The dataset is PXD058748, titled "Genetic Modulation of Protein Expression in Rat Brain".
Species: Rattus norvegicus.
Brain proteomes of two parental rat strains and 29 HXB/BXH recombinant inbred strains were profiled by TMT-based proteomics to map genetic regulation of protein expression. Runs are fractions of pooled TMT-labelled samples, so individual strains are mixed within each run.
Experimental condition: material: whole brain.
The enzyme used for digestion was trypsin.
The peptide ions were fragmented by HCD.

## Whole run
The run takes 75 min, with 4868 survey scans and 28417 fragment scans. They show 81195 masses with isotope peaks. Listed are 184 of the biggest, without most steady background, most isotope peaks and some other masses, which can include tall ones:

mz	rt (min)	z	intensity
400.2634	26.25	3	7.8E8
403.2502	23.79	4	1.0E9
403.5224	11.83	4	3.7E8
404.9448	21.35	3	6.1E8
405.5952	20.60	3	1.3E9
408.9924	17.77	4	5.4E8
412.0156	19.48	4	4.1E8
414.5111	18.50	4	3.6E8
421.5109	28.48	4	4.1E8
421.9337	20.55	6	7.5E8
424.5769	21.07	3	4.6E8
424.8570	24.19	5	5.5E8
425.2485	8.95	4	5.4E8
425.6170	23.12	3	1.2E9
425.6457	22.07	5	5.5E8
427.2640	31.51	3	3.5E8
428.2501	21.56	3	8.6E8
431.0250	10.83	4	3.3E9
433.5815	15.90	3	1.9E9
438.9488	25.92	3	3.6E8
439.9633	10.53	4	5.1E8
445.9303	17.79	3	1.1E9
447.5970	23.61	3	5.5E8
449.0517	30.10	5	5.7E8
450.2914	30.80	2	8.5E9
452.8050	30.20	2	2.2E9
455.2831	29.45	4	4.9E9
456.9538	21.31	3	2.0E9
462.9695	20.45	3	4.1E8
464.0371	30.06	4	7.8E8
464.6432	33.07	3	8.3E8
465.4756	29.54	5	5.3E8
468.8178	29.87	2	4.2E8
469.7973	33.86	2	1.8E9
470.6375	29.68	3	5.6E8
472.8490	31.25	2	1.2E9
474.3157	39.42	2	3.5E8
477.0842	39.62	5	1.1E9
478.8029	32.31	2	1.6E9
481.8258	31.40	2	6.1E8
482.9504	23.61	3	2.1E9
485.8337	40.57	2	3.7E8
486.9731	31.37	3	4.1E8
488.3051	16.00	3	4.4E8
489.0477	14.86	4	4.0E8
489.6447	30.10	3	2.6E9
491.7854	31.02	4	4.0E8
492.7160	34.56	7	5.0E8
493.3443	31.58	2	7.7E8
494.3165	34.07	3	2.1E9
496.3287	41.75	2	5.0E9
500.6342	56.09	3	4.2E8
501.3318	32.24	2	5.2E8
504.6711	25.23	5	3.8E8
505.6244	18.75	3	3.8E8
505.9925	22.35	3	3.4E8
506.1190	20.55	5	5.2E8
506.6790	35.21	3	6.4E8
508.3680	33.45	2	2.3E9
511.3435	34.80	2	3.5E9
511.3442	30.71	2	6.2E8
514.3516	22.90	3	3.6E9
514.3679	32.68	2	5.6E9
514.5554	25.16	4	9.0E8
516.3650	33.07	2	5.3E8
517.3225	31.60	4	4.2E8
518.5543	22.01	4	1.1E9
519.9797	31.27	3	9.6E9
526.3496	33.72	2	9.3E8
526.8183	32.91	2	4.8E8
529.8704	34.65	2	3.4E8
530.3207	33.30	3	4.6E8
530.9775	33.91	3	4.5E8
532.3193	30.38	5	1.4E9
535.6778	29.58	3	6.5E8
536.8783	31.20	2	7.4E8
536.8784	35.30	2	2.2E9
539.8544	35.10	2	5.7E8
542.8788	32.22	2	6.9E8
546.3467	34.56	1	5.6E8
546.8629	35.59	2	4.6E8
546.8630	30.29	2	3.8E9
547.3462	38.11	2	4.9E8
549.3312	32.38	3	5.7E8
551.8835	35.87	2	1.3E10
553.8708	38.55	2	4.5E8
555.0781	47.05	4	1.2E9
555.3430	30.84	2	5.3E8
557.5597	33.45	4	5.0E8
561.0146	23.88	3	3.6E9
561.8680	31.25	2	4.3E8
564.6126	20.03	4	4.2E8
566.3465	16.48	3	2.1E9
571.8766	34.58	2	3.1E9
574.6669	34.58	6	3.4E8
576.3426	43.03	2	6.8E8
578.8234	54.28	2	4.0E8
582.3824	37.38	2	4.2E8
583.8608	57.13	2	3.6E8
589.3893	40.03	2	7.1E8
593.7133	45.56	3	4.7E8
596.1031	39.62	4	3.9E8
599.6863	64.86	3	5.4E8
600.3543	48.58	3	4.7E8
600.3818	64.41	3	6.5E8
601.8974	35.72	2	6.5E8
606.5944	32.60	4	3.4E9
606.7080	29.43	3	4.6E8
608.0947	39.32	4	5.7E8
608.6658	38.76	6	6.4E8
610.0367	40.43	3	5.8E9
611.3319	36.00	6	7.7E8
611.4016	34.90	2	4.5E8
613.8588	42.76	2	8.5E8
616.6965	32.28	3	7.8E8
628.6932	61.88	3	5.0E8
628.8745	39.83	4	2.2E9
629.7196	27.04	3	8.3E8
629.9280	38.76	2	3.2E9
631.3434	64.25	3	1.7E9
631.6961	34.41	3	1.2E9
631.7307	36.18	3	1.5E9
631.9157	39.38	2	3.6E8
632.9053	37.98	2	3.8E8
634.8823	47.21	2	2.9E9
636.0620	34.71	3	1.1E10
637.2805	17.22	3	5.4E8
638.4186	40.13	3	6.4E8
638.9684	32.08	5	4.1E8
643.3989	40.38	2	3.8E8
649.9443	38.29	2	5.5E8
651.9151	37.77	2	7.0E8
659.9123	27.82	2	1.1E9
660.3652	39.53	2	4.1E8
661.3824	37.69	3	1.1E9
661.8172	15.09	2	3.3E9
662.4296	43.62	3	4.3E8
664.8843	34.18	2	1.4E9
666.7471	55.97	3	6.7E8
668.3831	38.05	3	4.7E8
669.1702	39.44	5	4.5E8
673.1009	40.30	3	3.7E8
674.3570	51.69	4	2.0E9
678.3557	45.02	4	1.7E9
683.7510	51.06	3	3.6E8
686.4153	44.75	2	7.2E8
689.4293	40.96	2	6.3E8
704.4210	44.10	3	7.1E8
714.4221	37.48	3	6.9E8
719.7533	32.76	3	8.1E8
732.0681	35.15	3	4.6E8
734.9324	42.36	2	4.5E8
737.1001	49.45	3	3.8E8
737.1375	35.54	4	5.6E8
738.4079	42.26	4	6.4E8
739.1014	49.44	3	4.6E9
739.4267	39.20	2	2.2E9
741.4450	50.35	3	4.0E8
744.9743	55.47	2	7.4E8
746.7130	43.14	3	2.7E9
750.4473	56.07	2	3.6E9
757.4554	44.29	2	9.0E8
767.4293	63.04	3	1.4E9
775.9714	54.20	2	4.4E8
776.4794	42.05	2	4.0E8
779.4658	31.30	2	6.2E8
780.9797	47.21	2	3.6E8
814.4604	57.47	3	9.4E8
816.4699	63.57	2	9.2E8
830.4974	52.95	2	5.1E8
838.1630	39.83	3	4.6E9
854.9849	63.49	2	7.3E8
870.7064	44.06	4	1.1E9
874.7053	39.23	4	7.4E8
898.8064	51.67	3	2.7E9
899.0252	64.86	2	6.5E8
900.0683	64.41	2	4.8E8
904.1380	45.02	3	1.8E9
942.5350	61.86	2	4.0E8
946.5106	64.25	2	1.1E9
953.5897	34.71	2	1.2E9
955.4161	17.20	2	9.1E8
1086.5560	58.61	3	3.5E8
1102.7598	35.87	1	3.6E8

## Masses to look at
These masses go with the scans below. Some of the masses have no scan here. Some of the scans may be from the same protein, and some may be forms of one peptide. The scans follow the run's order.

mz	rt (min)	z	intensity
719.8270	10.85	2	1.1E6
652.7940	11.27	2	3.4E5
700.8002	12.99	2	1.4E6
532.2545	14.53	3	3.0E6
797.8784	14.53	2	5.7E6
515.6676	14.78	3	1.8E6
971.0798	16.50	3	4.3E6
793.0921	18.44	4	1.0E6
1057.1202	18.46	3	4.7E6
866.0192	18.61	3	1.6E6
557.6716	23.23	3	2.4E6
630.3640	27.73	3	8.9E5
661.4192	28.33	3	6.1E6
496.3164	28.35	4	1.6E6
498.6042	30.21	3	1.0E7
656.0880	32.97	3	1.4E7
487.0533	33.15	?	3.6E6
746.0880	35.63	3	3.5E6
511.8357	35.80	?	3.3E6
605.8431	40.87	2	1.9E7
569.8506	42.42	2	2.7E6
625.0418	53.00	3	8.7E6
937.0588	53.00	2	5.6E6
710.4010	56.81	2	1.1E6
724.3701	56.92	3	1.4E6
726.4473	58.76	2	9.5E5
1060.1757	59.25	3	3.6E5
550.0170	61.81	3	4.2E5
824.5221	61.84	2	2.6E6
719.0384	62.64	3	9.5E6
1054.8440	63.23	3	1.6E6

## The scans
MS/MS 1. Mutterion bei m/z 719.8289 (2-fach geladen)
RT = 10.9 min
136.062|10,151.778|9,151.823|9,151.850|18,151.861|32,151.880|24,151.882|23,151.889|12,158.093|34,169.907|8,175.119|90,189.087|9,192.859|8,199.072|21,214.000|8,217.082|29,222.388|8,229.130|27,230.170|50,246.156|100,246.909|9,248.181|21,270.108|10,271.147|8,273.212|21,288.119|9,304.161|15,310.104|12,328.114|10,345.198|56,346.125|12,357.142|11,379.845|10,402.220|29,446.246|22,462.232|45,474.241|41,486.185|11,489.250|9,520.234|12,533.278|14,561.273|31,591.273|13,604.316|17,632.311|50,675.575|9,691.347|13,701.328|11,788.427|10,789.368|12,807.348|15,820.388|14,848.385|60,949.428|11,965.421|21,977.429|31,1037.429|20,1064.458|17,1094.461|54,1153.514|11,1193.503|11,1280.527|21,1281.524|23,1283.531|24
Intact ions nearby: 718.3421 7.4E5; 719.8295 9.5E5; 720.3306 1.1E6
Likeliest peptide: (tmt)-DESASEESEAR
ID confidence: confident
Assignments:
- y_1-NH3, 158.093
- y_1, 175.119
- ES-CO internal, 189.087
- ES-H2O internal, 199.072
- ES internal, 217.082
- y_2-NH3, 229.130
- whole tag, 230.170
- y_2, 246.156
- ESA-H2O internal, 270.108
- ESA internal, 288.119
- SEE-H2O internal, 328.114
- b_1, 345.198
- SEE internal, 346.125
- a_2, 446.246
- y_4, 462.232
- b_2, 474.241
- a_3, 533.278
- b_3, 561.273
- y_5, 591.273
- a_4, 604.316
- b_4, 632.311
- b_5-H2O, 701.328
- y_7, 807.348
- a_6, 820.388
- b_6, 848.385
- a_7, 949.428
- y_9, 965.421
- b_7, 977.429
- b_8, 1064.458
- y_10, 1094.461
- b_9, 1193.503

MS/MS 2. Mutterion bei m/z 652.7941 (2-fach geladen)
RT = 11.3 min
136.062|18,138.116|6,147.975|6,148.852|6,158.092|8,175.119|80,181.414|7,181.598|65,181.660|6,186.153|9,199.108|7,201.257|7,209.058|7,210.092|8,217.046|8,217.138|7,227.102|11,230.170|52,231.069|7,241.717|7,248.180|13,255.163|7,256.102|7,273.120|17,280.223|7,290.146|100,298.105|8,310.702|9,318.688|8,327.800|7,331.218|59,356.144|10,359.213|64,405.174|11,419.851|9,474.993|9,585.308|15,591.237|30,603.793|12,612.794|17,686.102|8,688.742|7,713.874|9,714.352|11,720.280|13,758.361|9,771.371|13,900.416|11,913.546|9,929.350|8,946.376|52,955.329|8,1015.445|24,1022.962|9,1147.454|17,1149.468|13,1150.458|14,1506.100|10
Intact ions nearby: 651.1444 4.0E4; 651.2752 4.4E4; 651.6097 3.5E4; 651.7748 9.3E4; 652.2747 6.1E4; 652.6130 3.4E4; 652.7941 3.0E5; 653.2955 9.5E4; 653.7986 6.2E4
Likeliest peptide: (tmt)-EPEEGEDDR
ID confidence: confident
Assignments:
- y_1-NH3, 158.092
- y_1, 175.119
- PE-CO internal, 199.108
- PE internal, 227.102
- whole tag, 230.170
- y_2-NH3, 273.120
- y_2, 290.146
- a_1, 331.218
- PEE internal, 356.144
- b_1, 359.213
- y_3, 405.174
- b_3, 585.308
- y_5, 591.237
- b_4, 714.352
- y_6, 720.280
- b_5, 771.371
- b_6, 900.416
- y_8-NH3, 929.350
- y_8, 946.376
- b_7, 1015.445

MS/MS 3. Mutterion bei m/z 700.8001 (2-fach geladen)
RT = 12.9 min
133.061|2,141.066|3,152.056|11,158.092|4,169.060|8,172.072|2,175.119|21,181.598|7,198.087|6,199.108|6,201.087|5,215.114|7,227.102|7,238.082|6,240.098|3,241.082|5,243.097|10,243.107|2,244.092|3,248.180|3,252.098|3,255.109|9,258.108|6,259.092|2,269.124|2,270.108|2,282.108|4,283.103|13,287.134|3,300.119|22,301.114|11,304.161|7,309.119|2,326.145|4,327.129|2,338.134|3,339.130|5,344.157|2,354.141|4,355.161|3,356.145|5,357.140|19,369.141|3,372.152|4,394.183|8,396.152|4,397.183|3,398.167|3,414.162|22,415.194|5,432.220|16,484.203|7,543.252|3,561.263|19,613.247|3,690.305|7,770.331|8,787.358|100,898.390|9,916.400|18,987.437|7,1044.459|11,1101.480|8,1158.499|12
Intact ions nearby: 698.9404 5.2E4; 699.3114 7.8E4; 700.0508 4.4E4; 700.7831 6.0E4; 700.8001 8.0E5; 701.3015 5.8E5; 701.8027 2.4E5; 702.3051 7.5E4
Likeliest peptide: (ac)-AEGGGAEPEEQER
ID confidence: confident
Assignments:
- y_1-NH3, 158.092
- GGG internal, 172.072
- y_1, 175.119
- EP-CO internal, 199.108
- AE internal, 201.087
- EP internal, 227.102
- EQ-H2O internal, 240.098
- EE-H2O internal, 241.082
- b_2, 243.097
- GGGA internal, 243.107
- EGG internal, 244.092
- EQ internal, 258.108
- EE internal, 259.092
- b_3-H2O, 282.108
- y_2-NH3, 287.134
- b_3, 300.119
- EGGG internal, 301.114
- y_2, 304.161
- EPE-H2O internal, 338.134
- b_4-H2O, 339.130
- GAEP internal, 355.161
- EPE internal, 356.145
- b_4, 357.140
- y_6++, 394.183
- b_5-H2O, 396.152
- b_5, 414.162
- y_3-NH3, 415.194
- y_3, 432.220
- PEEQ internal, 484.203
- y_4-H2O, 543.252
- y_4, 561.263
- PEEQE internal, 613.247
- y_5, 690.305
- y_6-NH3, 770.331
- y_6, 787.358
- y_7-H2O, 898.390
- y_7, 916.400
- y_8, 987.437
- y_9, 1044.459
- y_10, 1101.480
- y_11, 1158.499

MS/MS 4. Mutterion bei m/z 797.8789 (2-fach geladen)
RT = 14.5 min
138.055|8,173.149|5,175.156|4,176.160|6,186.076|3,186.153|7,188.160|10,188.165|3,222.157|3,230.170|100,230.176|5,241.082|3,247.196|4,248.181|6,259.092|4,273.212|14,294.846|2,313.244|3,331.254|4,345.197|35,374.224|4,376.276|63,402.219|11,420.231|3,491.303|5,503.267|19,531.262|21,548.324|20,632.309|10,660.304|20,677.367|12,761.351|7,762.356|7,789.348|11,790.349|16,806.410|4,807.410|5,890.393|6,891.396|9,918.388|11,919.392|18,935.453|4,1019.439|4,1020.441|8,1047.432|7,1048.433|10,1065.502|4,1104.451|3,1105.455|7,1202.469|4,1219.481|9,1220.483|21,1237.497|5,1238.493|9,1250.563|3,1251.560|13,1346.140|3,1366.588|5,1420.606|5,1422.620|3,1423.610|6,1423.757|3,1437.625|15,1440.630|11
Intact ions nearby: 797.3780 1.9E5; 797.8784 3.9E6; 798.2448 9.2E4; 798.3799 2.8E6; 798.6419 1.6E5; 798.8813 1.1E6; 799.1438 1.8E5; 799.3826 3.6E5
Likeliest peptide: (tmt)-DGEEEEEGDK(tmt)
ID confidence: confident
Assignments:
- whole tag, 230.170
- b_1, 345.197
- a_2, 374.224
- y_1, 376.276
- b_2, 402.219
- y_2, 491.303
- a_3, 503.267
- b_3, 531.262
- y_3, 548.324
- a_4, 632.309
- b_4, 660.304
- y_4, 677.367
- a_5, 761.351
- b_5, 789.348
- y_5, 806.410
- a_6, 890.393
- b_6, 918.388
- y_6, 935.453
- a_7, 1019.439
- b_7, 1047.432
- b_8, 1104.451
- b_9, 1219.481
- y_9, 1250.563

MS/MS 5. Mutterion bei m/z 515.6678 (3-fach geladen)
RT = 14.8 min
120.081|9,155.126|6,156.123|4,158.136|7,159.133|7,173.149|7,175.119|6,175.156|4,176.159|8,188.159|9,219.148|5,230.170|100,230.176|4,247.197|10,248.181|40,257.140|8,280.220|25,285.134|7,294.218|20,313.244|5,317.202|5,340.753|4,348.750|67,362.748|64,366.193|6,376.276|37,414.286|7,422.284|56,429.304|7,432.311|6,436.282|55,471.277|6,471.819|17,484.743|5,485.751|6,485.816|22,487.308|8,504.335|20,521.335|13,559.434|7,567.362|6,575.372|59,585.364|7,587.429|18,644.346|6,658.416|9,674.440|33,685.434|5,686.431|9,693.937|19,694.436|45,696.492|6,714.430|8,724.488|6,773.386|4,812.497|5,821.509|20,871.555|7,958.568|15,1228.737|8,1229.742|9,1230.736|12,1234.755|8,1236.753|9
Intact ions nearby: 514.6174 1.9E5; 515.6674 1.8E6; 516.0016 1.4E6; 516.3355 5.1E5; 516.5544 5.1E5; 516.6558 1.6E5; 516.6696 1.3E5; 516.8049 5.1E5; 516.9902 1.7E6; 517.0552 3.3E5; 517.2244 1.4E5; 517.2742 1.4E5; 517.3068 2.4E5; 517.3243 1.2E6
Likeliest peptide: (tmt)-K(tmt)HFVAQK(tmt)
ID confidence: confident
Assignments:
- imm F, 120.081
- whole tag, 230.170
- HF-CO internal, 257.140
- HF internal, 285.134
- b_1++, 294.218
- b_2++, 362.748
- y_1, 376.276
- b_3++, 436.282
- y_6-NH3++, 471.277
- b_4++, 485.816
- y_2-NH3, 487.308
- y_2, 504.335
- b_5++, 521.335
- a_1, 559.434
- y_3, 575.372
- b_6++, 585.364
- b_1, 587.429
- y_4, 674.440
- a_2, 696.492
- b_2, 724.488
- y_5, 821.509
- b_3, 871.555
- y_6, 958.568

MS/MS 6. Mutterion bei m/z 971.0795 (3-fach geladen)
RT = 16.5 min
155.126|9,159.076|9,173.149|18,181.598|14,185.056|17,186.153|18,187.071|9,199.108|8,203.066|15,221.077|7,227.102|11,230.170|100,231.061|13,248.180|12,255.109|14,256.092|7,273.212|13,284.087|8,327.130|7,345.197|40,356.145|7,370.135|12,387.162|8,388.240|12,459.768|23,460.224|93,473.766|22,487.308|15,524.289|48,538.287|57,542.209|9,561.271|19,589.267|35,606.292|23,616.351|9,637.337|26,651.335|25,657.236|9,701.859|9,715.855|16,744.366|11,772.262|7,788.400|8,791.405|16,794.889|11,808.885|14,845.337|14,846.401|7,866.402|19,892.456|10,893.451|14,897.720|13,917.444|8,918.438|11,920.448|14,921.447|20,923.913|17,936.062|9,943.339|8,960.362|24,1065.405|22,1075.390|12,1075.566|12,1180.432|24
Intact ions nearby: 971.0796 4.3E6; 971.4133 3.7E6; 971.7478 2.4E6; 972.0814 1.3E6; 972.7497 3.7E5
Likeliest peptide: (tmt)-DDEK(tmt)EPEEGEDDRDSANGEDDS
ID confidence: confident
Assignments:
- y_2-H2O, 203.066
- y_2, 221.077
- whole tag, 230.170
- b_1, 345.197
- EPE internal, 356.145
- DDR internal, 387.162
- b_2, 460.224
- b_4++, 473.766
- b_5++, 538.287
- PEEGE internal, 542.209
- a_3, 561.271
- b_3, 589.267
- EK(tmt)E internal, 616.351
- b_7++, 651.335
- PEEGED internal, 657.236
- b_8++, 715.855
- b_9++, 744.366
- b_10++, 808.885
- b_11++, 866.402
- b_12++, 923.913
- y_10, 1065.405
- b_5, 1075.566
- y_11, 1180.432

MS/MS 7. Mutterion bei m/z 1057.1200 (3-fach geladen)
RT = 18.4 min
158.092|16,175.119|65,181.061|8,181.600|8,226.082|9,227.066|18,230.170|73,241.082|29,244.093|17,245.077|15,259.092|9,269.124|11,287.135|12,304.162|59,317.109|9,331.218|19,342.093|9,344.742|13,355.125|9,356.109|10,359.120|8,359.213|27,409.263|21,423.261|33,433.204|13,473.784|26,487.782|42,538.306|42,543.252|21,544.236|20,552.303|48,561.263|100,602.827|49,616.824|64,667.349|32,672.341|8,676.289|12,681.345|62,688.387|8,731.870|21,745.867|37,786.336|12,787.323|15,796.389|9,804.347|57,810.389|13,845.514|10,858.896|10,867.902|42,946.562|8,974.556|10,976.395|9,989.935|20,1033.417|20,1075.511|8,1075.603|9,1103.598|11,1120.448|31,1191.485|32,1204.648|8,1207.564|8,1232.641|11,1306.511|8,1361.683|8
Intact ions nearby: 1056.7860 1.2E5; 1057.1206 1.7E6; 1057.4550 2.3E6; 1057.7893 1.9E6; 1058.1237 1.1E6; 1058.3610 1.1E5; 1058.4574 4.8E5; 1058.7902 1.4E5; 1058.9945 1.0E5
Likeliest peptide: (tmt)-EK(tmt)EEEEEEEDEDASGGDQDQEER
ID confidence: confident
Assignments:
- y_1-NH3, 158.092
- y_1, 175.119
- ED-H2O internal, 227.066
- whole tag, 230.170
- EE-H2O internal, 241.082
- DQ internal, 244.093
- ED internal, 245.077
- EE internal, 259.092
- y_2-NH3, 287.135
- y_2, 304.162
- SGGD internal, 317.109
- a_1, 331.218
- DQD internal, 359.120
- b_1, 359.213
- b_3++, 423.261
- y_3, 433.204
- b_4++, 487.782
- y_4-H2O, 543.252
- y_4-NH3, 544.236
- b_5++, 552.303
- y_4, 561.263
- b_6++, 616.824
- b_7-H2O++, 672.341
- y_5, 676.289
- b_7++, 681.345
- b_8++, 745.867
- y_6-H2O, 786.336
- y_6-NH3, 787.323
- y_6, 804.347
- b_9++, 810.389
- b_3, 845.514
- b_10-H2O++, 858.896
- b_10++, 867.902
- a_4, 946.562
- b_4, 974.556
- y_8, 976.395
- b_12++, 989.935
- y_9, 1033.417
- a_5, 1075.603
- b_5, 1103.598
- y_10, 1120.448
- y_11, 1191.485
- a_6, 1204.648
- b_6, 1232.641
- y_12, 1306.511
- b_7, 1361.683

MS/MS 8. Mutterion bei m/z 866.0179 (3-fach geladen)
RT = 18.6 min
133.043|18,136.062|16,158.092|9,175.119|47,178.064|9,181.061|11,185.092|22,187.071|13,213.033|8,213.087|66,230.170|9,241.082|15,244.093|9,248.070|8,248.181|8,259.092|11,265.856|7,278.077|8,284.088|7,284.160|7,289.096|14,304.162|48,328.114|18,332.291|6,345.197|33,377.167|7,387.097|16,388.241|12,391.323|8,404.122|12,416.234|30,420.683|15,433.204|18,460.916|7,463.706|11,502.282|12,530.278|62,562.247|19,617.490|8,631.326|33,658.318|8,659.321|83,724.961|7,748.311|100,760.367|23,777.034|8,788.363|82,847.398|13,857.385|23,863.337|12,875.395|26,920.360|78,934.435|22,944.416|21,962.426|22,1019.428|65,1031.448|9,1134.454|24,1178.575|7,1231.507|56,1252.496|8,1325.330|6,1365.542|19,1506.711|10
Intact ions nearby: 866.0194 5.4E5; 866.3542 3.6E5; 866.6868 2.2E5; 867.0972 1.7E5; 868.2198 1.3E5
Likeliest peptide: (tmt)-DANEESSC(cam)QDPDVGDGEEEER
ID confidence: confident
Assignments:
- imm C(cam), 133.043
- y_1-NH3, 158.092
- y_1, 175.119
- DP-CO internal, 185.092
- GE internal, 187.071
- DP internal, 213.087
- whole tag, 230.170
- EE-H2O internal, 241.082
- NE internal, 244.093
- SC(cam) internal, 248.070
- EE internal, 259.092
- C(cam)Q internal, 289.096
- y_2, 304.162
- DPD internal, 328.114
- b_1, 345.197
- a_2, 388.241
- C(cam)QD internal, 404.122
- b_2, 416.234
- y_3, 433.204
- a_3, 502.282
- b_3, 530.278
- y_4, 562.247
- a_4, 631.326
- b_4, 659.321
- y_6, 748.311
- a_5, 760.367
- b_5, 788.363
- a_6, 847.398
- b_6-H2O, 857.385
- y_7, 863.337
- b_6, 875.395
- y_8, 920.360
- a_7, 934.435
- b_7-H2O, 944.416
- b_7, 962.426
- y_9, 1019.428
- y_10, 1134.454
- y_11, 1231.507
- b_10, 1365.542

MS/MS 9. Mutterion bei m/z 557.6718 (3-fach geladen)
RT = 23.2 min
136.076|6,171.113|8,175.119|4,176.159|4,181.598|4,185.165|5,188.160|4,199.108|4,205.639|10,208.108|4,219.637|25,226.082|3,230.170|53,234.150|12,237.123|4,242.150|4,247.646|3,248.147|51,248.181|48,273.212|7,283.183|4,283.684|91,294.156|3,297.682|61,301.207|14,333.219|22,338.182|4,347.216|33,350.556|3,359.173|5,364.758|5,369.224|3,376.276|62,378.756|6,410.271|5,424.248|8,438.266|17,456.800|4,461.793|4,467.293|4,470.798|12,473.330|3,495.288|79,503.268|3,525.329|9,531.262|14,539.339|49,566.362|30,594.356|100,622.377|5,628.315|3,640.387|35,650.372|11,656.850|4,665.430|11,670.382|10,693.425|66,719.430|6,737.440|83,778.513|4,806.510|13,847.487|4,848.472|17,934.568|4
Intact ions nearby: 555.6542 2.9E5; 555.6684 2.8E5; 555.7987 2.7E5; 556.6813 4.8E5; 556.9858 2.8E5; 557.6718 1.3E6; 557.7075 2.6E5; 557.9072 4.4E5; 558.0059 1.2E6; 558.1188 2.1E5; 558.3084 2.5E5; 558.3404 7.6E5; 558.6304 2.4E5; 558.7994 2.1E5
Likeliest peptide: (tmt)-AHGVVIQPTYK(tmt)
ID confidence: confident
Assignments:
- imm Y, 136.076
- PT-CO internal, 171.113
- PT internal, 199.108
- b_2++, 219.637
- whole tag, 230.170
- IQ internal, 242.150
- b_3++, 248.147
- a_1, 273.212
- HGV internal, 294.156
- b_4++, 297.682
- b_1, 301.207
- b_5++, 347.216
- y_4++, 369.224
- y_1, 376.276
- a_2, 410.271
- y_5-H2O++, 424.248
- b_2, 438.266
- a_3, 467.293
- b_3, 495.288
- y_2, 539.339
- a_4, 566.362
- b_4, 594.356
- y_3-H2O, 622.377
- y_3, 640.387
- a_5, 665.430
- b_5, 693.425
- y_4-H2O, 719.430
- y_4, 737.440
- a_6, 778.513
- b_6, 806.510
- y_5-H2O, 847.487
- y_5-NH3, 848.472
- b_7, 934.568

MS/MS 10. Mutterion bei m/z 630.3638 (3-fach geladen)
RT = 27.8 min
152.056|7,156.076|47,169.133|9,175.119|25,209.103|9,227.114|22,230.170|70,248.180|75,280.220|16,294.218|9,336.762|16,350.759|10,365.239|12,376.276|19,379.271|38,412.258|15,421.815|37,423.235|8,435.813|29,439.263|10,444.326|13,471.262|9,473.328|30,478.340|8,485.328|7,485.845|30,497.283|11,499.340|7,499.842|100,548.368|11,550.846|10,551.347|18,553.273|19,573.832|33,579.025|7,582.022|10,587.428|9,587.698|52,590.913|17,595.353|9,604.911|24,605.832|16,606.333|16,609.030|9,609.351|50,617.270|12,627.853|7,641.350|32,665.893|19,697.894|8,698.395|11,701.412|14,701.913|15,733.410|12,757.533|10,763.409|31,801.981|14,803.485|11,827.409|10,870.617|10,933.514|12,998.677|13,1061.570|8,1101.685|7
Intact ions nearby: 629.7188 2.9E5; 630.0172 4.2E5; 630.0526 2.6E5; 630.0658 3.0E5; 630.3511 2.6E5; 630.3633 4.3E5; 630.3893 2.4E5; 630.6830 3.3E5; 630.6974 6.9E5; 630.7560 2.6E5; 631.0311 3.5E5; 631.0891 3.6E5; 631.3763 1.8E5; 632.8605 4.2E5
Likeliest peptide: (tmt)-K(tmt)LGIQPIPM(ox)M(ox)DR
ID confidence: confident
Assignments:
- y_1, 175.119
- whole tag, 230.170
- b_1++, 294.218
- b_2++, 350.759
- b_3++, 379.271
- LGIQ internal, 412.258
- b_4++, 435.813
- b_5++, 499.842
- b_6++, 548.368
- b_1, 587.428
- b_7++, 604.911
- prec-CH4SO+++, 609.030
- y_5-CH4SO, 617.270
- b_3, 757.533
- y_7-CH4SO, 827.409
- b_4, 870.617
- b_5, 998.677

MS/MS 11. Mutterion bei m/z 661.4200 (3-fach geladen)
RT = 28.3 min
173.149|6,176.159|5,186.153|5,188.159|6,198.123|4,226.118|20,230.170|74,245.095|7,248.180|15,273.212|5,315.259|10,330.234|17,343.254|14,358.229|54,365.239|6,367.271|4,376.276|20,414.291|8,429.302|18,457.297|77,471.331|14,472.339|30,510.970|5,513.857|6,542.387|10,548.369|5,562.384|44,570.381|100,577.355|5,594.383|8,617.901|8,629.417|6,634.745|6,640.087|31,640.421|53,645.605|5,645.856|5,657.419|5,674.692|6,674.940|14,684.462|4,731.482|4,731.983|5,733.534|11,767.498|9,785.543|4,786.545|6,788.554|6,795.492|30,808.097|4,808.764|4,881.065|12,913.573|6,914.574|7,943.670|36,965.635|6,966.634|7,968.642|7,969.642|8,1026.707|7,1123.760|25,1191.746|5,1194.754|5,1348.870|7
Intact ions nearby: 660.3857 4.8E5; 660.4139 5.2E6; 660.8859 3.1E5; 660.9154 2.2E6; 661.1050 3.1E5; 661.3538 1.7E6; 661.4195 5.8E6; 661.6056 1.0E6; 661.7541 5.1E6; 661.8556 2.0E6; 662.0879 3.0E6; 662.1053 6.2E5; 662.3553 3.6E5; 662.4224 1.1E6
Likeliest peptide: (tmt)-QVLPQPM(ox)PIK(tmt)K(tmt)
ID confidence: confident
Assignments:
- PQ-CO internal, 198.123
- PQ internal, 226.118
- whole tag, 230.170
- PM(ox) internal, 245.095
- a_1, 330.234
- b_1, 358.229
- y_2++, 367.271
- y_1, 376.276
- a_2, 429.302
- b_2, 457.297
- y_4++, 472.339
- a_3, 542.387
- y_6-CH4SO++, 562.384
- b_3, 570.381
- y_6++, 594.383
- prec-CH4SO+++, 640.087
- prec-CH4SO+++ M+1, 640.421
- y_2, 733.534
- a_5, 767.498
- b_5, 795.492
- y_4, 943.670
- y_5-CH4SO, 1026.707
- y_6-CH4SO, 1123.760
- y_8-CH4SO, 1348.870

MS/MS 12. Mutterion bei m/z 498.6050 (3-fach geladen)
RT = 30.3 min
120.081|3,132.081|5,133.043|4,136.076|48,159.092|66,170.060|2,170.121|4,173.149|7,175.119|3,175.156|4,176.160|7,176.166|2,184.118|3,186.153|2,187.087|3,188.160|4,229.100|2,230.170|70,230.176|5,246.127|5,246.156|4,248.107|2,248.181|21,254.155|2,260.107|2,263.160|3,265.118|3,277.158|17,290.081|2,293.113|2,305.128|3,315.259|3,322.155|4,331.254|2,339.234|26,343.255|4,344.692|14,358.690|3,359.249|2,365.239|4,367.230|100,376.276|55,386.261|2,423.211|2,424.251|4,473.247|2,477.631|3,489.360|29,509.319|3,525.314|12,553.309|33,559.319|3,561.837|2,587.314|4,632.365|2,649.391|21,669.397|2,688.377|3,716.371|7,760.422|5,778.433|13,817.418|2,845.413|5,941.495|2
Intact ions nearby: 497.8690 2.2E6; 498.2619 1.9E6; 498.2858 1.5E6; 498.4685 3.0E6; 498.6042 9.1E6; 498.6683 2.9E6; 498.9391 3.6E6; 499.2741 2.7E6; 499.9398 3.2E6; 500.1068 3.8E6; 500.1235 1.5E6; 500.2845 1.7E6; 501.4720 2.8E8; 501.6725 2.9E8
Likeliest peptide: (tmt)-HWYEC(cam)LK(tmt)
ID confidence: confident
Assignments:
- imm C(cam), 133.043
- imm Y, 136.076
- imm W, 159.092
- b_1++, 184.118
- whole tag, 230.170
- YE-CO internal, 265.118
- b_2++, 277.158
- EC(cam) internal, 290.081
- YE internal, 293.113
- a_1, 339.234
- b_3++, 358.690
- y_1-NH3, 359.249
- b_1, 367.230
- y_1, 376.276
- b_4++, 423.211
- y_2, 489.360
- a_2, 525.314
- b_2, 553.309
- y_3-NH3, 632.365
- y_3, 649.391
- a_3, 688.377
- b_3, 716.371
- y_4-H2O, 760.422
- y_4, 778.433
- a_4, 817.418
- b_4, 845.413
- y_5, 941.495

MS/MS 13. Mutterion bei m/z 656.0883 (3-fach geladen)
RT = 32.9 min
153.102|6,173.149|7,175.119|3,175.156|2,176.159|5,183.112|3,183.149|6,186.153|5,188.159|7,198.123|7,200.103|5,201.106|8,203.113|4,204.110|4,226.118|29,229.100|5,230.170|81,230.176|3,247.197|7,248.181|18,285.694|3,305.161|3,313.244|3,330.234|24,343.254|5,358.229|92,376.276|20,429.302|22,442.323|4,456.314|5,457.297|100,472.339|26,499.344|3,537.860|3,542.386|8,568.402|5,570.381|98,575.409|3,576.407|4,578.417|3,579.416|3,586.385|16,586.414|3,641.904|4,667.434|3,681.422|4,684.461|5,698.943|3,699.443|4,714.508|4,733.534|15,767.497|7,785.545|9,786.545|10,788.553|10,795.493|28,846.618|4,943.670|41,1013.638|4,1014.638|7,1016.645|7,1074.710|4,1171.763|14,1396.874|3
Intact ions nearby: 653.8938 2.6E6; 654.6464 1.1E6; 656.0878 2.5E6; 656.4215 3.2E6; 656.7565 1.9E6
Compared with scan 11, the neutral mass is about 16.00 Da lighter. Recurring here: that scan's b_1, b_2, b_3, b_5, y_1, y_2, y_4 and y_4++. Moved by the same mass, divided by the ion's charge: scan 11's y_6++ to 586.385.
Likeliest peptide: (tmt)-QVLPQPMPIK(tmt)K(tmt)
ID confidence: confident
Assignments:
- PQ-CO internal, 198.123
- PM-CO internal, 201.106
- PQ internal, 226.118
- PM internal, 229.100
- whole tag, 230.170
- a_1, 330.234
- b_1, 358.229
- y_1, 376.276
- a_2, 429.302
- b_2, 457.297
- y_4++, 472.339
- y_5++, 537.860
- a_3, 542.386
- PIK(tmt) internal, 568.402
- b_3, 570.381
- y_6++, 586.385
- y_7-NH3++, 641.904
- b_4, 667.434
- y_8++, 698.943
- MPIK(tmt) internal, 699.443
- y_2, 733.534
- a_5, 767.497
- b_5, 795.493
- y_3, 846.618
- y_4, 943.670
- y_5, 1074.710
- y_6, 1171.763
- y_8, 1396.874

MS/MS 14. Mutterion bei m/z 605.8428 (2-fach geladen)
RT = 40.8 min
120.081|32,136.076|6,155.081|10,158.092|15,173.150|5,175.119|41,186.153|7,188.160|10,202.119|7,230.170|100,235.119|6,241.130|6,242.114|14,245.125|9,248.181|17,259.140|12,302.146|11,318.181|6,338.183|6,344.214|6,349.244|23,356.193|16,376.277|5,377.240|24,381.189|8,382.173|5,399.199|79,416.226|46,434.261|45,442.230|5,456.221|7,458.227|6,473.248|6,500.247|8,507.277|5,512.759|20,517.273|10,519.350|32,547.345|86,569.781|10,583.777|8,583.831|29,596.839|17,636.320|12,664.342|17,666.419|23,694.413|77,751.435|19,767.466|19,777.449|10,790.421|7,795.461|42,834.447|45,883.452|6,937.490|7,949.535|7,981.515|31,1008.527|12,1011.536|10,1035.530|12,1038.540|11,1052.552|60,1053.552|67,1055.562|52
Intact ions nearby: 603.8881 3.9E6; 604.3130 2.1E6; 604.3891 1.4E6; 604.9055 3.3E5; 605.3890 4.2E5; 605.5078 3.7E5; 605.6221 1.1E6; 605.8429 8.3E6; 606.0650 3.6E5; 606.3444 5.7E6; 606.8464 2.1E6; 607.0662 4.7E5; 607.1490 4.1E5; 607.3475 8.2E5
Likeliest peptide: (tmt)-FGLFTPGSR
ID confidence: confident
Assignments:
- imm F, 120.081
- PG internal, 155.081
- y_1-NH3, 158.092
- y_1, 175.119
- whole tag, 230.170
- PGS internal, 242.114
- y_2-NH3, 245.125
- y_5++, 259.140
- y_3-NH3, 302.146
- GLF internal, 318.181
- a_1, 349.244
- b_1, 377.240
- y_4-NH3, 399.199
- y_4, 416.226
- b_2, 434.261
- y_5-NH3, 500.247
- y_5, 517.273
- a_3, 519.350
- b_3, 547.345
- prec-H2O++, 596.839
- y_6, 664.342
- a_4, 666.419
- b_4, 694.413
- a_5, 767.466
- b_5-H2O, 777.449
- b_5, 795.461
- y_8, 834.447
- b_7, 949.535

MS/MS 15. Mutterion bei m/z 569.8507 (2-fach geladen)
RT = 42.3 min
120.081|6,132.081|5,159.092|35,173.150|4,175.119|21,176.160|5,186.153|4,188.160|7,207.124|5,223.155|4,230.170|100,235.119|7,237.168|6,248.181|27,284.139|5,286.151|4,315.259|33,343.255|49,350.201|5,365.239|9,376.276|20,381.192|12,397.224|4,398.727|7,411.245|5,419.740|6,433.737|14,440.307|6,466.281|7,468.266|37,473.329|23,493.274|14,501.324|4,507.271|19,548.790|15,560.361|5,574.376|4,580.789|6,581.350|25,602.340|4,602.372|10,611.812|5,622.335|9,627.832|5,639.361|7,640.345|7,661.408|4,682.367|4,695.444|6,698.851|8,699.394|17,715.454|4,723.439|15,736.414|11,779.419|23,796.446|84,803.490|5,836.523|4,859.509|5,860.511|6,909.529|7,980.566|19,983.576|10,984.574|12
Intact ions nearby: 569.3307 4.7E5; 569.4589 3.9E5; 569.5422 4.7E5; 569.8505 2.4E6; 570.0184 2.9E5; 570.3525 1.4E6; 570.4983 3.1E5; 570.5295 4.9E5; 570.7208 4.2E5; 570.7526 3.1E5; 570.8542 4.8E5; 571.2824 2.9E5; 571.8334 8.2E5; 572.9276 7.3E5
Likeliest peptide: (tmt)-LPPWLQR
ID confidence: confident
Assignments:
- imm W, 159.092
- y_1, 175.119
- whole tag, 230.170
- y_2-NH3, 286.151
- a_1, 315.259
- b_1, 343.255
- y_5++, 350.201
- PPW internal, 381.192
- PWL internal, 397.224
- y_6++, 398.727
- b_2, 440.307
- y_4, 602.340
- PPWLQ internal, 622.335
- y_5-NH3, 682.367
- a_4, 695.444
- y_5, 699.394
- b_4, 723.439
- y_6-NH3, 779.419
- y_6, 796.446
- b_5, 836.523
Likely also present: (tmt)-LTGTLSGWTSPK(tmt) [z=3] - y_1 376.276, y_2 473.329, b_3 501.324, y_3 560.361, b_4 602.372, y_4 661.408, b_5 715.454, b_7 859.509

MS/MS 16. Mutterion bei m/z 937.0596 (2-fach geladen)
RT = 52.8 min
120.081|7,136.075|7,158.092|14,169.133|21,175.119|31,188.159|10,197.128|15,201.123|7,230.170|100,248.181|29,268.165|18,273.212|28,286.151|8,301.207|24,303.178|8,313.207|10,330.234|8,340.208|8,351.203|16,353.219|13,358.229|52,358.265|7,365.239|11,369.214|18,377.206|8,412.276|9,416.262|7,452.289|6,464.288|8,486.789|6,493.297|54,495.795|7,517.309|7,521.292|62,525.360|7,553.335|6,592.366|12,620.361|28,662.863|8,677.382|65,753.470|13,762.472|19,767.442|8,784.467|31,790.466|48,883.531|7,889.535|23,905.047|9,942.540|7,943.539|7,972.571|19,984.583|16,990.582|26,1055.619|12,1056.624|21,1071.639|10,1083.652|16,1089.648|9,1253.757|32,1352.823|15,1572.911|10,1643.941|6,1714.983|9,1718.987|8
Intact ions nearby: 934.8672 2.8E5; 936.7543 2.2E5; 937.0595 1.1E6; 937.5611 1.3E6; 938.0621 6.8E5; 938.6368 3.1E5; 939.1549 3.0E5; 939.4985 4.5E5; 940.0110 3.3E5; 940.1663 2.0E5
Likeliest peptide: (tmt)-AGYVGLVTVPVATLAGR
ID confidence: confident
Assignments:
- imm Y, 136.075
- y_1-NH3, 158.092
- VP-CO internal, 169.133
- y_1, 175.119
- VP internal, 197.128
- VT internal, 201.123
- whole tag, 230.170
- PVA internal, 268.165
- a_1, 273.212
- y_3-NH3, 286.151
- b_1, 301.207
- y_3, 303.178
- a_2, 330.234
- b_2, 358.229
- PVAT internal, 369.214
- y_4, 416.262
- a_3, 493.297
- y_5, 517.309
- b_3, 521.292
- PVATLA internal, 553.335
- a_4, 592.366
- b_4, 620.361
- b_5, 677.382
- a_6, 762.472
- y_8-NH3, 767.442
- y_8, 784.467
- b_6, 790.466
- y_9, 883.531
- b_7, 889.535
- b_8-H2O, 972.571
- y_10, 984.583
- b_8, 990.582
- b_9-H2O, 1071.639
- y_11, 1083.652
- b_9, 1089.648
- y_13, 1253.757
- y_14, 1352.823
- y_16, 1572.911

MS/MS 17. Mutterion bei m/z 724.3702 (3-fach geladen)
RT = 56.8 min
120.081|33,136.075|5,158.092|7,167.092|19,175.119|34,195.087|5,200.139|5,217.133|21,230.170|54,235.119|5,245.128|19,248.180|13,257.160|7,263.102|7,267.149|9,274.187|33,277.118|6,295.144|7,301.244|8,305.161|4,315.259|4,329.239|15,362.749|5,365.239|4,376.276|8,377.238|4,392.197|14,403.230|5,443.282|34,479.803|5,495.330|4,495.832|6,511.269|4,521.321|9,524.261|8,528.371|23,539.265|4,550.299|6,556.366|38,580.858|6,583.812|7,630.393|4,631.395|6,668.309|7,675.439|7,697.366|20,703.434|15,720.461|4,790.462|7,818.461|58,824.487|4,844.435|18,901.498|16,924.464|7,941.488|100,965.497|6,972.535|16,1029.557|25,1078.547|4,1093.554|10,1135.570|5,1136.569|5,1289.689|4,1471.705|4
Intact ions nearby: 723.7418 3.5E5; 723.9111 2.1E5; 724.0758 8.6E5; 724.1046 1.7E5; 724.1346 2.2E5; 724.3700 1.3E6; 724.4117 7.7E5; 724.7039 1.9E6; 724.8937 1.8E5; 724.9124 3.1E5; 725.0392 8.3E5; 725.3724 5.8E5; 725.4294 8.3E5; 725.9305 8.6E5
Likeliest peptide: (tmt)-VNIFDM(ox)AGHPFFFEVR
ID confidence: confident
Assignments:
- imm F, 120.081
- y_1-NH3, 158.092
- GH-CO internal, 167.092
- y_1, 175.119
- GH internal, 195.087
- PF-CO internal, 217.133
- whole tag, 230.170
- HP internal, 235.119
- PF internal, 245.128
- y_2-NH3, 257.160
- FD internal, 263.102
- FF-CO internal, 267.149
- y_2, 274.187
- FE internal, 277.118
- FF internal, 295.144
- a_1, 301.244
- b_1, 329.239
- PFF internal, 392.197
- y_3, 403.230
- b_2, 443.282
- a_3, 528.371
- PFFF internal, 539.265
- y_4, 550.299
- b_3, 556.366
- PFFFE internal, 668.309
- a_4, 675.439
- y_5, 697.366
- b_4, 703.434
- a_5, 790.462
- b_5, 818.461
- y_6, 844.435
- b_6-CH4SO, 901.498
- y_7-NH3, 924.464
- y_7, 941.488
- b_6, 965.497
- b_7-CH4SO, 972.535
- b_8-CH4SO, 1029.557
- y_8, 1078.547
- b_8, 1093.554
- y_9, 1135.570
- y_9 M+1, 1136.569

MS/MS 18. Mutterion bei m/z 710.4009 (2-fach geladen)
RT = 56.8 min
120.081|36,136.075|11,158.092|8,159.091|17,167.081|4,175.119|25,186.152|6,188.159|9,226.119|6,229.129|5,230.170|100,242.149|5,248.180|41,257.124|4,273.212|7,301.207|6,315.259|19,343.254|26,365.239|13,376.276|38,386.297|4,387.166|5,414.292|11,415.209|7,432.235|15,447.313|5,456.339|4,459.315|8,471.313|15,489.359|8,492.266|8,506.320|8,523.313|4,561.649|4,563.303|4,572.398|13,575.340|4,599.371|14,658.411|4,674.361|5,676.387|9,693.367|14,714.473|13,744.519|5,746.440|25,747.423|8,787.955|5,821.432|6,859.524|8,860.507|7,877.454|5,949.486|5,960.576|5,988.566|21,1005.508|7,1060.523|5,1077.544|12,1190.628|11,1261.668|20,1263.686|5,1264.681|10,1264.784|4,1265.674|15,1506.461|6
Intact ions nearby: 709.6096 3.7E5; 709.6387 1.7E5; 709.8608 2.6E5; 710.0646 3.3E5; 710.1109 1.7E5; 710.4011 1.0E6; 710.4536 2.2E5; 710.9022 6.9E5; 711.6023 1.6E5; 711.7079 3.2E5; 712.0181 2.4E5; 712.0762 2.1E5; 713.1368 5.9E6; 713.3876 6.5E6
Likeliest peptide: (tmt)-LQQFLEWAR
ID confidence: confident
Assignments:
- imm F, 120.081
- y_1-NH3, 158.092
- imm W, 159.091
- y_1, 175.119
- y_2-NH3, 229.129
- whole tag, 230.170
- a_1, 315.259
- b_1, 343.254
- EWA internal, 387.166
- y_3-NH3, 415.209
- y_3, 432.235
- b_2, 471.313
- b_3, 599.371
- y_5, 674.361
- b_4, 746.440
- y_6, 821.432
- b_5, 859.524
- y_7, 949.486
- a_6, 960.576
- b_6, 988.566
- y_8-NH3, 1060.523
- y_8, 1077.544

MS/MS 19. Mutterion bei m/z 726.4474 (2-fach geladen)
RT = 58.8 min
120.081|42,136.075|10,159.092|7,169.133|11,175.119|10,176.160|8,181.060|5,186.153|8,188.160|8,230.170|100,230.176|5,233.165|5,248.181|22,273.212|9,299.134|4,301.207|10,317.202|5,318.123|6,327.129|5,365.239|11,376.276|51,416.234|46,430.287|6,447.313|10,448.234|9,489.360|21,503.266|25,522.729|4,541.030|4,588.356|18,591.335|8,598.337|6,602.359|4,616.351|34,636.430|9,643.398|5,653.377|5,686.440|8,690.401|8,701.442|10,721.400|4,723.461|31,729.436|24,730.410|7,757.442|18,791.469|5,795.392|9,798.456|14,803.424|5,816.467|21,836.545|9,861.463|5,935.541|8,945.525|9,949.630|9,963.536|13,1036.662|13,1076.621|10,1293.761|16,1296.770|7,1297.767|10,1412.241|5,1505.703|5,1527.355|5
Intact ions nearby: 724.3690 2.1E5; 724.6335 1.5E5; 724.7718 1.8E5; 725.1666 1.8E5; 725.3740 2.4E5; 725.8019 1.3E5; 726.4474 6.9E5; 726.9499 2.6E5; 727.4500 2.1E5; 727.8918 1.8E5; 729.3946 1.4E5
Likeliest peptide: (tmt)-ADSLLSFLK(tmt)
ID confidence: confident
Assignments:
- imm F, 120.081
- whole tag, 230.170
- a_1, 273.212
- b_1, 301.207
- y_1, 376.276
- b_2, 416.234
- y_2, 489.360
- b_3, 503.266
- a_4, 588.356
- b_4-H2O, 598.337
- b_4, 616.351
- y_3, 636.430
- a_5, 701.442
- y_4, 723.461
- b_5, 729.436
- b_6-H2O, 798.456
- b_6, 816.467
- y_5, 836.545
- a_7, 935.541
- b_7-H2O, 945.525
- y_6, 949.630
- b_7, 963.536
- y_7, 1036.662
- b_8, 1076.621

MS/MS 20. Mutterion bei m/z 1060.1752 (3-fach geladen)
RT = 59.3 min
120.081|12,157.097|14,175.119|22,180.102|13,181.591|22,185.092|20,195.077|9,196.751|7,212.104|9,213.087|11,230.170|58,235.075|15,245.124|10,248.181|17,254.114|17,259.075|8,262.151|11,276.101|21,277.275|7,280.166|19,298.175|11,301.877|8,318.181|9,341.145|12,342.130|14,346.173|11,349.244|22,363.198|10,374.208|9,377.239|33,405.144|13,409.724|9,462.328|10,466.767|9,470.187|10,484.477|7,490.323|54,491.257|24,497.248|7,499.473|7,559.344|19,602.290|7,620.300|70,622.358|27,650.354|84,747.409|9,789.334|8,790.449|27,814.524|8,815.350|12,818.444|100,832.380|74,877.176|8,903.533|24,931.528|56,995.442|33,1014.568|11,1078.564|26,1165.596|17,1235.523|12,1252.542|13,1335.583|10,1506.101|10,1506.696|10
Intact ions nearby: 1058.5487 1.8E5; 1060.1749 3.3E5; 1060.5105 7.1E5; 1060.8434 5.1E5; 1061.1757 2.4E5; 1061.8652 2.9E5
Likeliest peptide: (tmt)-FLC(cam)PAIM(ox)SPSLFGLM(ox)QEYPDEQTSR
ID confidence: confident
Assignments:
- imm F, 120.081
- SP-CO internal, 157.097
- y_1, 175.119
- SP internal, 185.092
- PD internal, 213.087
- whole tag, 230.170
- M(ox)S internal, 235.075
- y_2-NH3, 245.124
- y_2, 262.151
- M(ox)Q internal, 276.101
- PSL-H2O internal, 280.166
- PSL internal, 298.175
- LFG internal, 318.181
- PDE internal, 342.130
- y_3-NH3, 346.173
- a_1, 349.244
- y_3, 363.198
- b_1, 377.239
- M(ox)QE internal, 405.144
- a_2, 462.328
- PDEQ internal, 470.187
- b_2, 490.323
- y_4, 491.257
- y_5-H2O, 602.290
- y_5, 620.300
- a_3, 622.358
- b_3, 650.354
- b_4, 747.409
- a_5, 790.449
- y_7-NH3, 815.350
- b_5, 818.444
- y_7, 832.380
- a_6, 903.533
- b_6, 931.528
- y_8, 995.442
- b_7-CH4SO, 1014.568
- b_7, 1078.564
- b_8, 1165.596
- y_10-NH3, 1235.523
- y_10, 1252.542
- y_11-CH4SO, 1335.583

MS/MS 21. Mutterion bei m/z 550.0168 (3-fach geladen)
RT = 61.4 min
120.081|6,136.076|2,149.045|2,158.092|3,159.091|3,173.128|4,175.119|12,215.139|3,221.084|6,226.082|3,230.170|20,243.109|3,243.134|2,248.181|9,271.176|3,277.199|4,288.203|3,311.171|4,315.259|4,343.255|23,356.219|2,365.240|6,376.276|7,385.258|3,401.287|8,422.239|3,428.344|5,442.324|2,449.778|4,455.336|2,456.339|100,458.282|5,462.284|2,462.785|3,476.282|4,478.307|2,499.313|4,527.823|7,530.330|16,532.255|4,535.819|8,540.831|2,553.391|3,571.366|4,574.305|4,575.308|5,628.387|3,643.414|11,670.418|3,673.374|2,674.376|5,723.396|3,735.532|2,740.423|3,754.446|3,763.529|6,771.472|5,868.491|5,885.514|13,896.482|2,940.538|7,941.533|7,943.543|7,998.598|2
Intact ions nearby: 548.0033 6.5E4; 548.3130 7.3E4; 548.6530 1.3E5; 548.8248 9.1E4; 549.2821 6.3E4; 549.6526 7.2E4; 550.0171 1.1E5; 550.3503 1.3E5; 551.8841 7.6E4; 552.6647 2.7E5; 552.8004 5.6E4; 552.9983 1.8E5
Likeliest peptide: (tmt)-LIPPLNQLELLR
ID confidence: confident
Assignments:
- y_1-NH3, 158.092
- y_1, 175.119
- LE-CO internal, 215.139
- whole tag, 230.170
- NQ internal, 243.109
- LE internal, 243.134
- y_2-NH3, 271.176
- y_2, 288.203
- a_1, 315.259
- b_1, 343.255
- LEL internal, 356.219
- y_3, 401.287
- PPLN internal, 422.239
- a_2, 428.344
- b_2, 456.339
- y_4, 530.330
- b_3, 553.391
- y_5, 643.414
- a_5, 735.532
- y_6-NH3, 754.446
- b_5, 763.529
- y_6, 771.472
- y_7-NH3, 868.491
- y_7, 885.514
- y_8, 998.598

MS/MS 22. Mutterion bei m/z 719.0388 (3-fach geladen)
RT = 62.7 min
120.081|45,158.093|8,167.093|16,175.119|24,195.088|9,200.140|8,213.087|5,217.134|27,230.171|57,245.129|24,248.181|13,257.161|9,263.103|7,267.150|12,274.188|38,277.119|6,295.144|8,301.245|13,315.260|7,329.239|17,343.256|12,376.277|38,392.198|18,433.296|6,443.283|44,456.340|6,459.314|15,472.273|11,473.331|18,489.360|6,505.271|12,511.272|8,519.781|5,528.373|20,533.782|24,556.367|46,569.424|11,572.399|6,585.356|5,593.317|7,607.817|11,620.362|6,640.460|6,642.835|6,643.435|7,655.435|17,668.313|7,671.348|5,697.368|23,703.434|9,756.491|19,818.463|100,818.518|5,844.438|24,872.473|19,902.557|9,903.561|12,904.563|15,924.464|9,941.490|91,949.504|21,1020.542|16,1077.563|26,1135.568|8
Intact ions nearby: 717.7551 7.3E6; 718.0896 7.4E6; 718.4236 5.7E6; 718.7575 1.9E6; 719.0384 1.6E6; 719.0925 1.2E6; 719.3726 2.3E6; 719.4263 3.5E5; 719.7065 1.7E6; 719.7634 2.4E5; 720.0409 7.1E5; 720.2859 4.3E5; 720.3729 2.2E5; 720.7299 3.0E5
Compared with scan 17, the neutral mass is about 15.99 Da lighter. Recurring here: scan 17's b_4, b_5, y_1, y_2, y_5, y_6, y_7 and y_9. Shifted by that mass: that scan's b_6 to 949.504, b_8 to 1077.563.
Likeliest peptide: (tmt)-VNIFDMAGHPFFFEVR
ID confidence: confident
Assignments:
- imm F, 120.081
- y_1-NH3, 158.093
- GH-CO internal, 167.093
- y_1, 175.119
- GH internal, 195.088
- PF-CO internal, 217.134
- whole tag, 230.171
- PF internal, 245.129
- y_2-NH3, 257.161
- FD internal, 263.103
- FF-CO internal, 267.150
- y_2, 274.188
- FE internal, 277.119
- FF internal, 295.144
- a_1, 301.245
- b_1, 329.239
- PFF internal, 392.198
- b_2, 443.283
- a_3, 528.373
- b_3, 556.367
- b_9++, 607.817
- PFFFE internal, 668.313
- y_5, 697.368
- b_4, 703.434
- b_5, 818.463
- y_6, 844.438
- y_7-NH3, 924.464
- y_7, 941.490
- b_6, 949.504
- b_7, 1020.542
- b_8, 1077.563
- y_9, 1135.568

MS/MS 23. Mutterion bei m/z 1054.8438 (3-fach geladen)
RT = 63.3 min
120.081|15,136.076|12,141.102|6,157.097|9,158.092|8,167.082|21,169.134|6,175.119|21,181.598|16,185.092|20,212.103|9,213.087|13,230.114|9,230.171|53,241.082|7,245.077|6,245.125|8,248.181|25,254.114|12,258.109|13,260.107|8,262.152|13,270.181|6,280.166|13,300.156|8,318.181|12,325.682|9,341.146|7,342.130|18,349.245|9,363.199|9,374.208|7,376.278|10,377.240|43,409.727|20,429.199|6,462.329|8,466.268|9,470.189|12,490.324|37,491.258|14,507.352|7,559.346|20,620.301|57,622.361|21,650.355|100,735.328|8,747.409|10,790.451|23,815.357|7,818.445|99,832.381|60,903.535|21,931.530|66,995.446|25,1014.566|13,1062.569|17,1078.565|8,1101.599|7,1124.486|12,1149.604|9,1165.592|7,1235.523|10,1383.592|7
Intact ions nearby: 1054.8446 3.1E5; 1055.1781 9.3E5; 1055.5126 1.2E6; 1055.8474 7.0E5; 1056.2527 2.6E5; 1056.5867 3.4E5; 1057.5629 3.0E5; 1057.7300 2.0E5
Compared with scan 20, this peptide measures about 15.99 Da lighter. Shared peaks include scan 20's b_8, y_1, y_2, y_3, y_4, y_5, y_7 and y_8.
Likeliest peptide: (tmt)-FLC(cam)PAIM(ox)SPSLFGLMQEYPDEQTSR
ID confidence: leaning
Also possible: (tmt)-FLC(cam)PAIMSPSLFGLM(ox)QEYPDEQTSR (doubtful)
The peaks do not settle the modification site.
Assignments (top candidate):
- imm F, 120.081
- imm Y, 136.076
- SP-CO internal, 157.097
- y_1-NH3, 158.092
- SP-H2O internal, 167.082
- y_1, 175.119
- SP internal, 185.092
- QT-H2O internal, 212.103
- PD internal, 213.087
- QT internal, 230.114
- whole tag, 230.171
- DE internal, 245.077
- y_2-NH3, 245.125
- QE internal, 258.109
- MQ internal, 260.107
- y_2, 262.152
- LFG internal, 318.181
- PDE internal, 342.130
- a_1, 349.245
- y_3, 363.199
- b_1, 377.240
- a_2, 462.329
- PDEQ internal, 470.189
- b_2, 490.324
- y_4, 491.258
- y_5, 620.301
- a_3, 622.361
- b_3, 650.355
- y_6, 735.328
- b_4, 747.409
- a_5, 790.451
- y_7-NH3, 815.357
- b_5, 818.445
- y_7, 832.381
- a_6, 903.535
- b_6, 931.530
- y_8, 995.446
- b_7-CH4SO, 1014.566
- b_7, 1078.565
- b_8-CH4SO, 1101.599
- y_9, 1124.486
- b_8, 1165.592
- y_10-NH3, 1235.523
- y_11, 1383.592

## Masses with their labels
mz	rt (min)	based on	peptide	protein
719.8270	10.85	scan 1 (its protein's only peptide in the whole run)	(tmt)-DESASEESEAR	Vasp (rests on one peptide)
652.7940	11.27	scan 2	(tmt)-EPEEGEDDR	Hnrnpc
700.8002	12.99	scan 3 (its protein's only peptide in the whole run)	(ac)-AEGGGAEPEEQER	Ubxn2b (rests on one peptide)
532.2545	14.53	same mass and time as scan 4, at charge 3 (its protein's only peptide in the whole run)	(tmt)-DGEEEEEGDK(tmt)	Etl4 (rests on one peptide)
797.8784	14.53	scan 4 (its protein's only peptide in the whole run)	(tmt)-DGEEEEEGDK(tmt)	Etl4 (rests on one peptide)
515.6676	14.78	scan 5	(tmt)-K(tmt)HFVAQK(tmt)	Pip4k2a
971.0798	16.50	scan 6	(tmt)-DDEK(tmt)EPEEGEDDRDSANGEDDS	Hnrnpc
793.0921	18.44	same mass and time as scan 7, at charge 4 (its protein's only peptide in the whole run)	(tmt)-EK(tmt)EEEEEEEDEDASGGDQDQEER	Rad21 (rests on one peptide)
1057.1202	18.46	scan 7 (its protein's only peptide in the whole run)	(tmt)-EK(tmt)EEEEEEEDEDASGGDQDQEER	Rad21 (rests on one peptide)
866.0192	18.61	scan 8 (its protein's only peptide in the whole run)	(tmt)-DANEESSC(cam)QDPDVGDGEEEER	Lrrfip1 (rests on one peptide)
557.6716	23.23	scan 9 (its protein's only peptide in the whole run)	(tmt)-AHGVVIQPTYK(tmt)	Cd200 (rests on one peptide)
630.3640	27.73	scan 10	(tmt)-K(tmt)LGIQPIPM(ox)M(ox)DR	Pde10a
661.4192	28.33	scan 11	(tmt)-QVLPQPM(ox)PIK(tmt)K(tmt)	Rph3a
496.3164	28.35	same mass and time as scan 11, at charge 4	(tmt)-QVLPQPM(ox)PIK(tmt)K(tmt)	Rph3a
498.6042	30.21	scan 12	(tmt)-HWYEC(cam)LK(tmt)	Rph3a
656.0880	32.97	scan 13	(tmt)-QVLPQPMPIK(tmt)K(tmt)	Rph3a
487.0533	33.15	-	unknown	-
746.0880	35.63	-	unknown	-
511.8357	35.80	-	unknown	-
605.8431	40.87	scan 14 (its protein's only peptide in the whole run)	(tmt)-FGLFTPGSR	Cpox (rests on one peptide)
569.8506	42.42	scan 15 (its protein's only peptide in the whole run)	(tmt)-LPPWLQR	Alkbh6 (rests on one peptide)
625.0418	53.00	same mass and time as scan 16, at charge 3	(tmt)-AGYVGLVTVPVATLAGR	Syngap1
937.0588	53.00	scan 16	(tmt)-AGYVGLVTVPVATLAGR	Syngap1
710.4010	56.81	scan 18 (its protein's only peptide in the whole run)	(tmt)-LQQFLEWAR	Radil (rests on one peptide)
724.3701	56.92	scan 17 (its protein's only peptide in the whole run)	(tmt)-VNIFDM(ox)AGHPFFFEVR	Dnajc27 (rests on one peptide)
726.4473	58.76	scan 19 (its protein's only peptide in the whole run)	(tmt)-ADSLLSFLK(tmt)	Erich1 (rests on one peptide)
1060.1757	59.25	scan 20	(tmt)-FLC(cam)PAIM(ox)SPSLFGLM(ox)QEYPDEQTSR	Syngap1
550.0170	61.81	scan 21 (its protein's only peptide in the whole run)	(tmt)-LIPPLNQLELLR	Kcnq2 (rests on one peptide)
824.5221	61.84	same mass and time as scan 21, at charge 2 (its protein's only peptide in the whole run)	(tmt)-LIPPLNQLELLR	Kcnq2 (rests on one peptide)
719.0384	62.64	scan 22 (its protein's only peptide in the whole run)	(tmt)-VNIFDMAGHPFFFEVR	Dnajc27 (rests on one peptide)
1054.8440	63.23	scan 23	(tmt)-FLC(cam)PAIM(ox)SPSLFGLMQEYPDEQTSR (site uncertain)	Syngap1

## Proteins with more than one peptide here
- Scans 2 and 6: 2 peptides of Heterogeneous nuclear ribonucleoprotein C (Hnrnpc, G3V9R8). These scans cover residues 277-298 of its 298 residues.
- Scans 11, 12 and 13: 2 peptides of Rabphilin-3A (Rph3a, P47709). These scans cover residues 161-171 and 657-663 of its 684 residues.
- Scans 16, 20 and 23: 2 peptides of Ras/Rap GTPase-activating protein SynGAP (Syngap1, Q9QUH6). These scans cover residues 340-356 and 597-621 of its 1308 residues.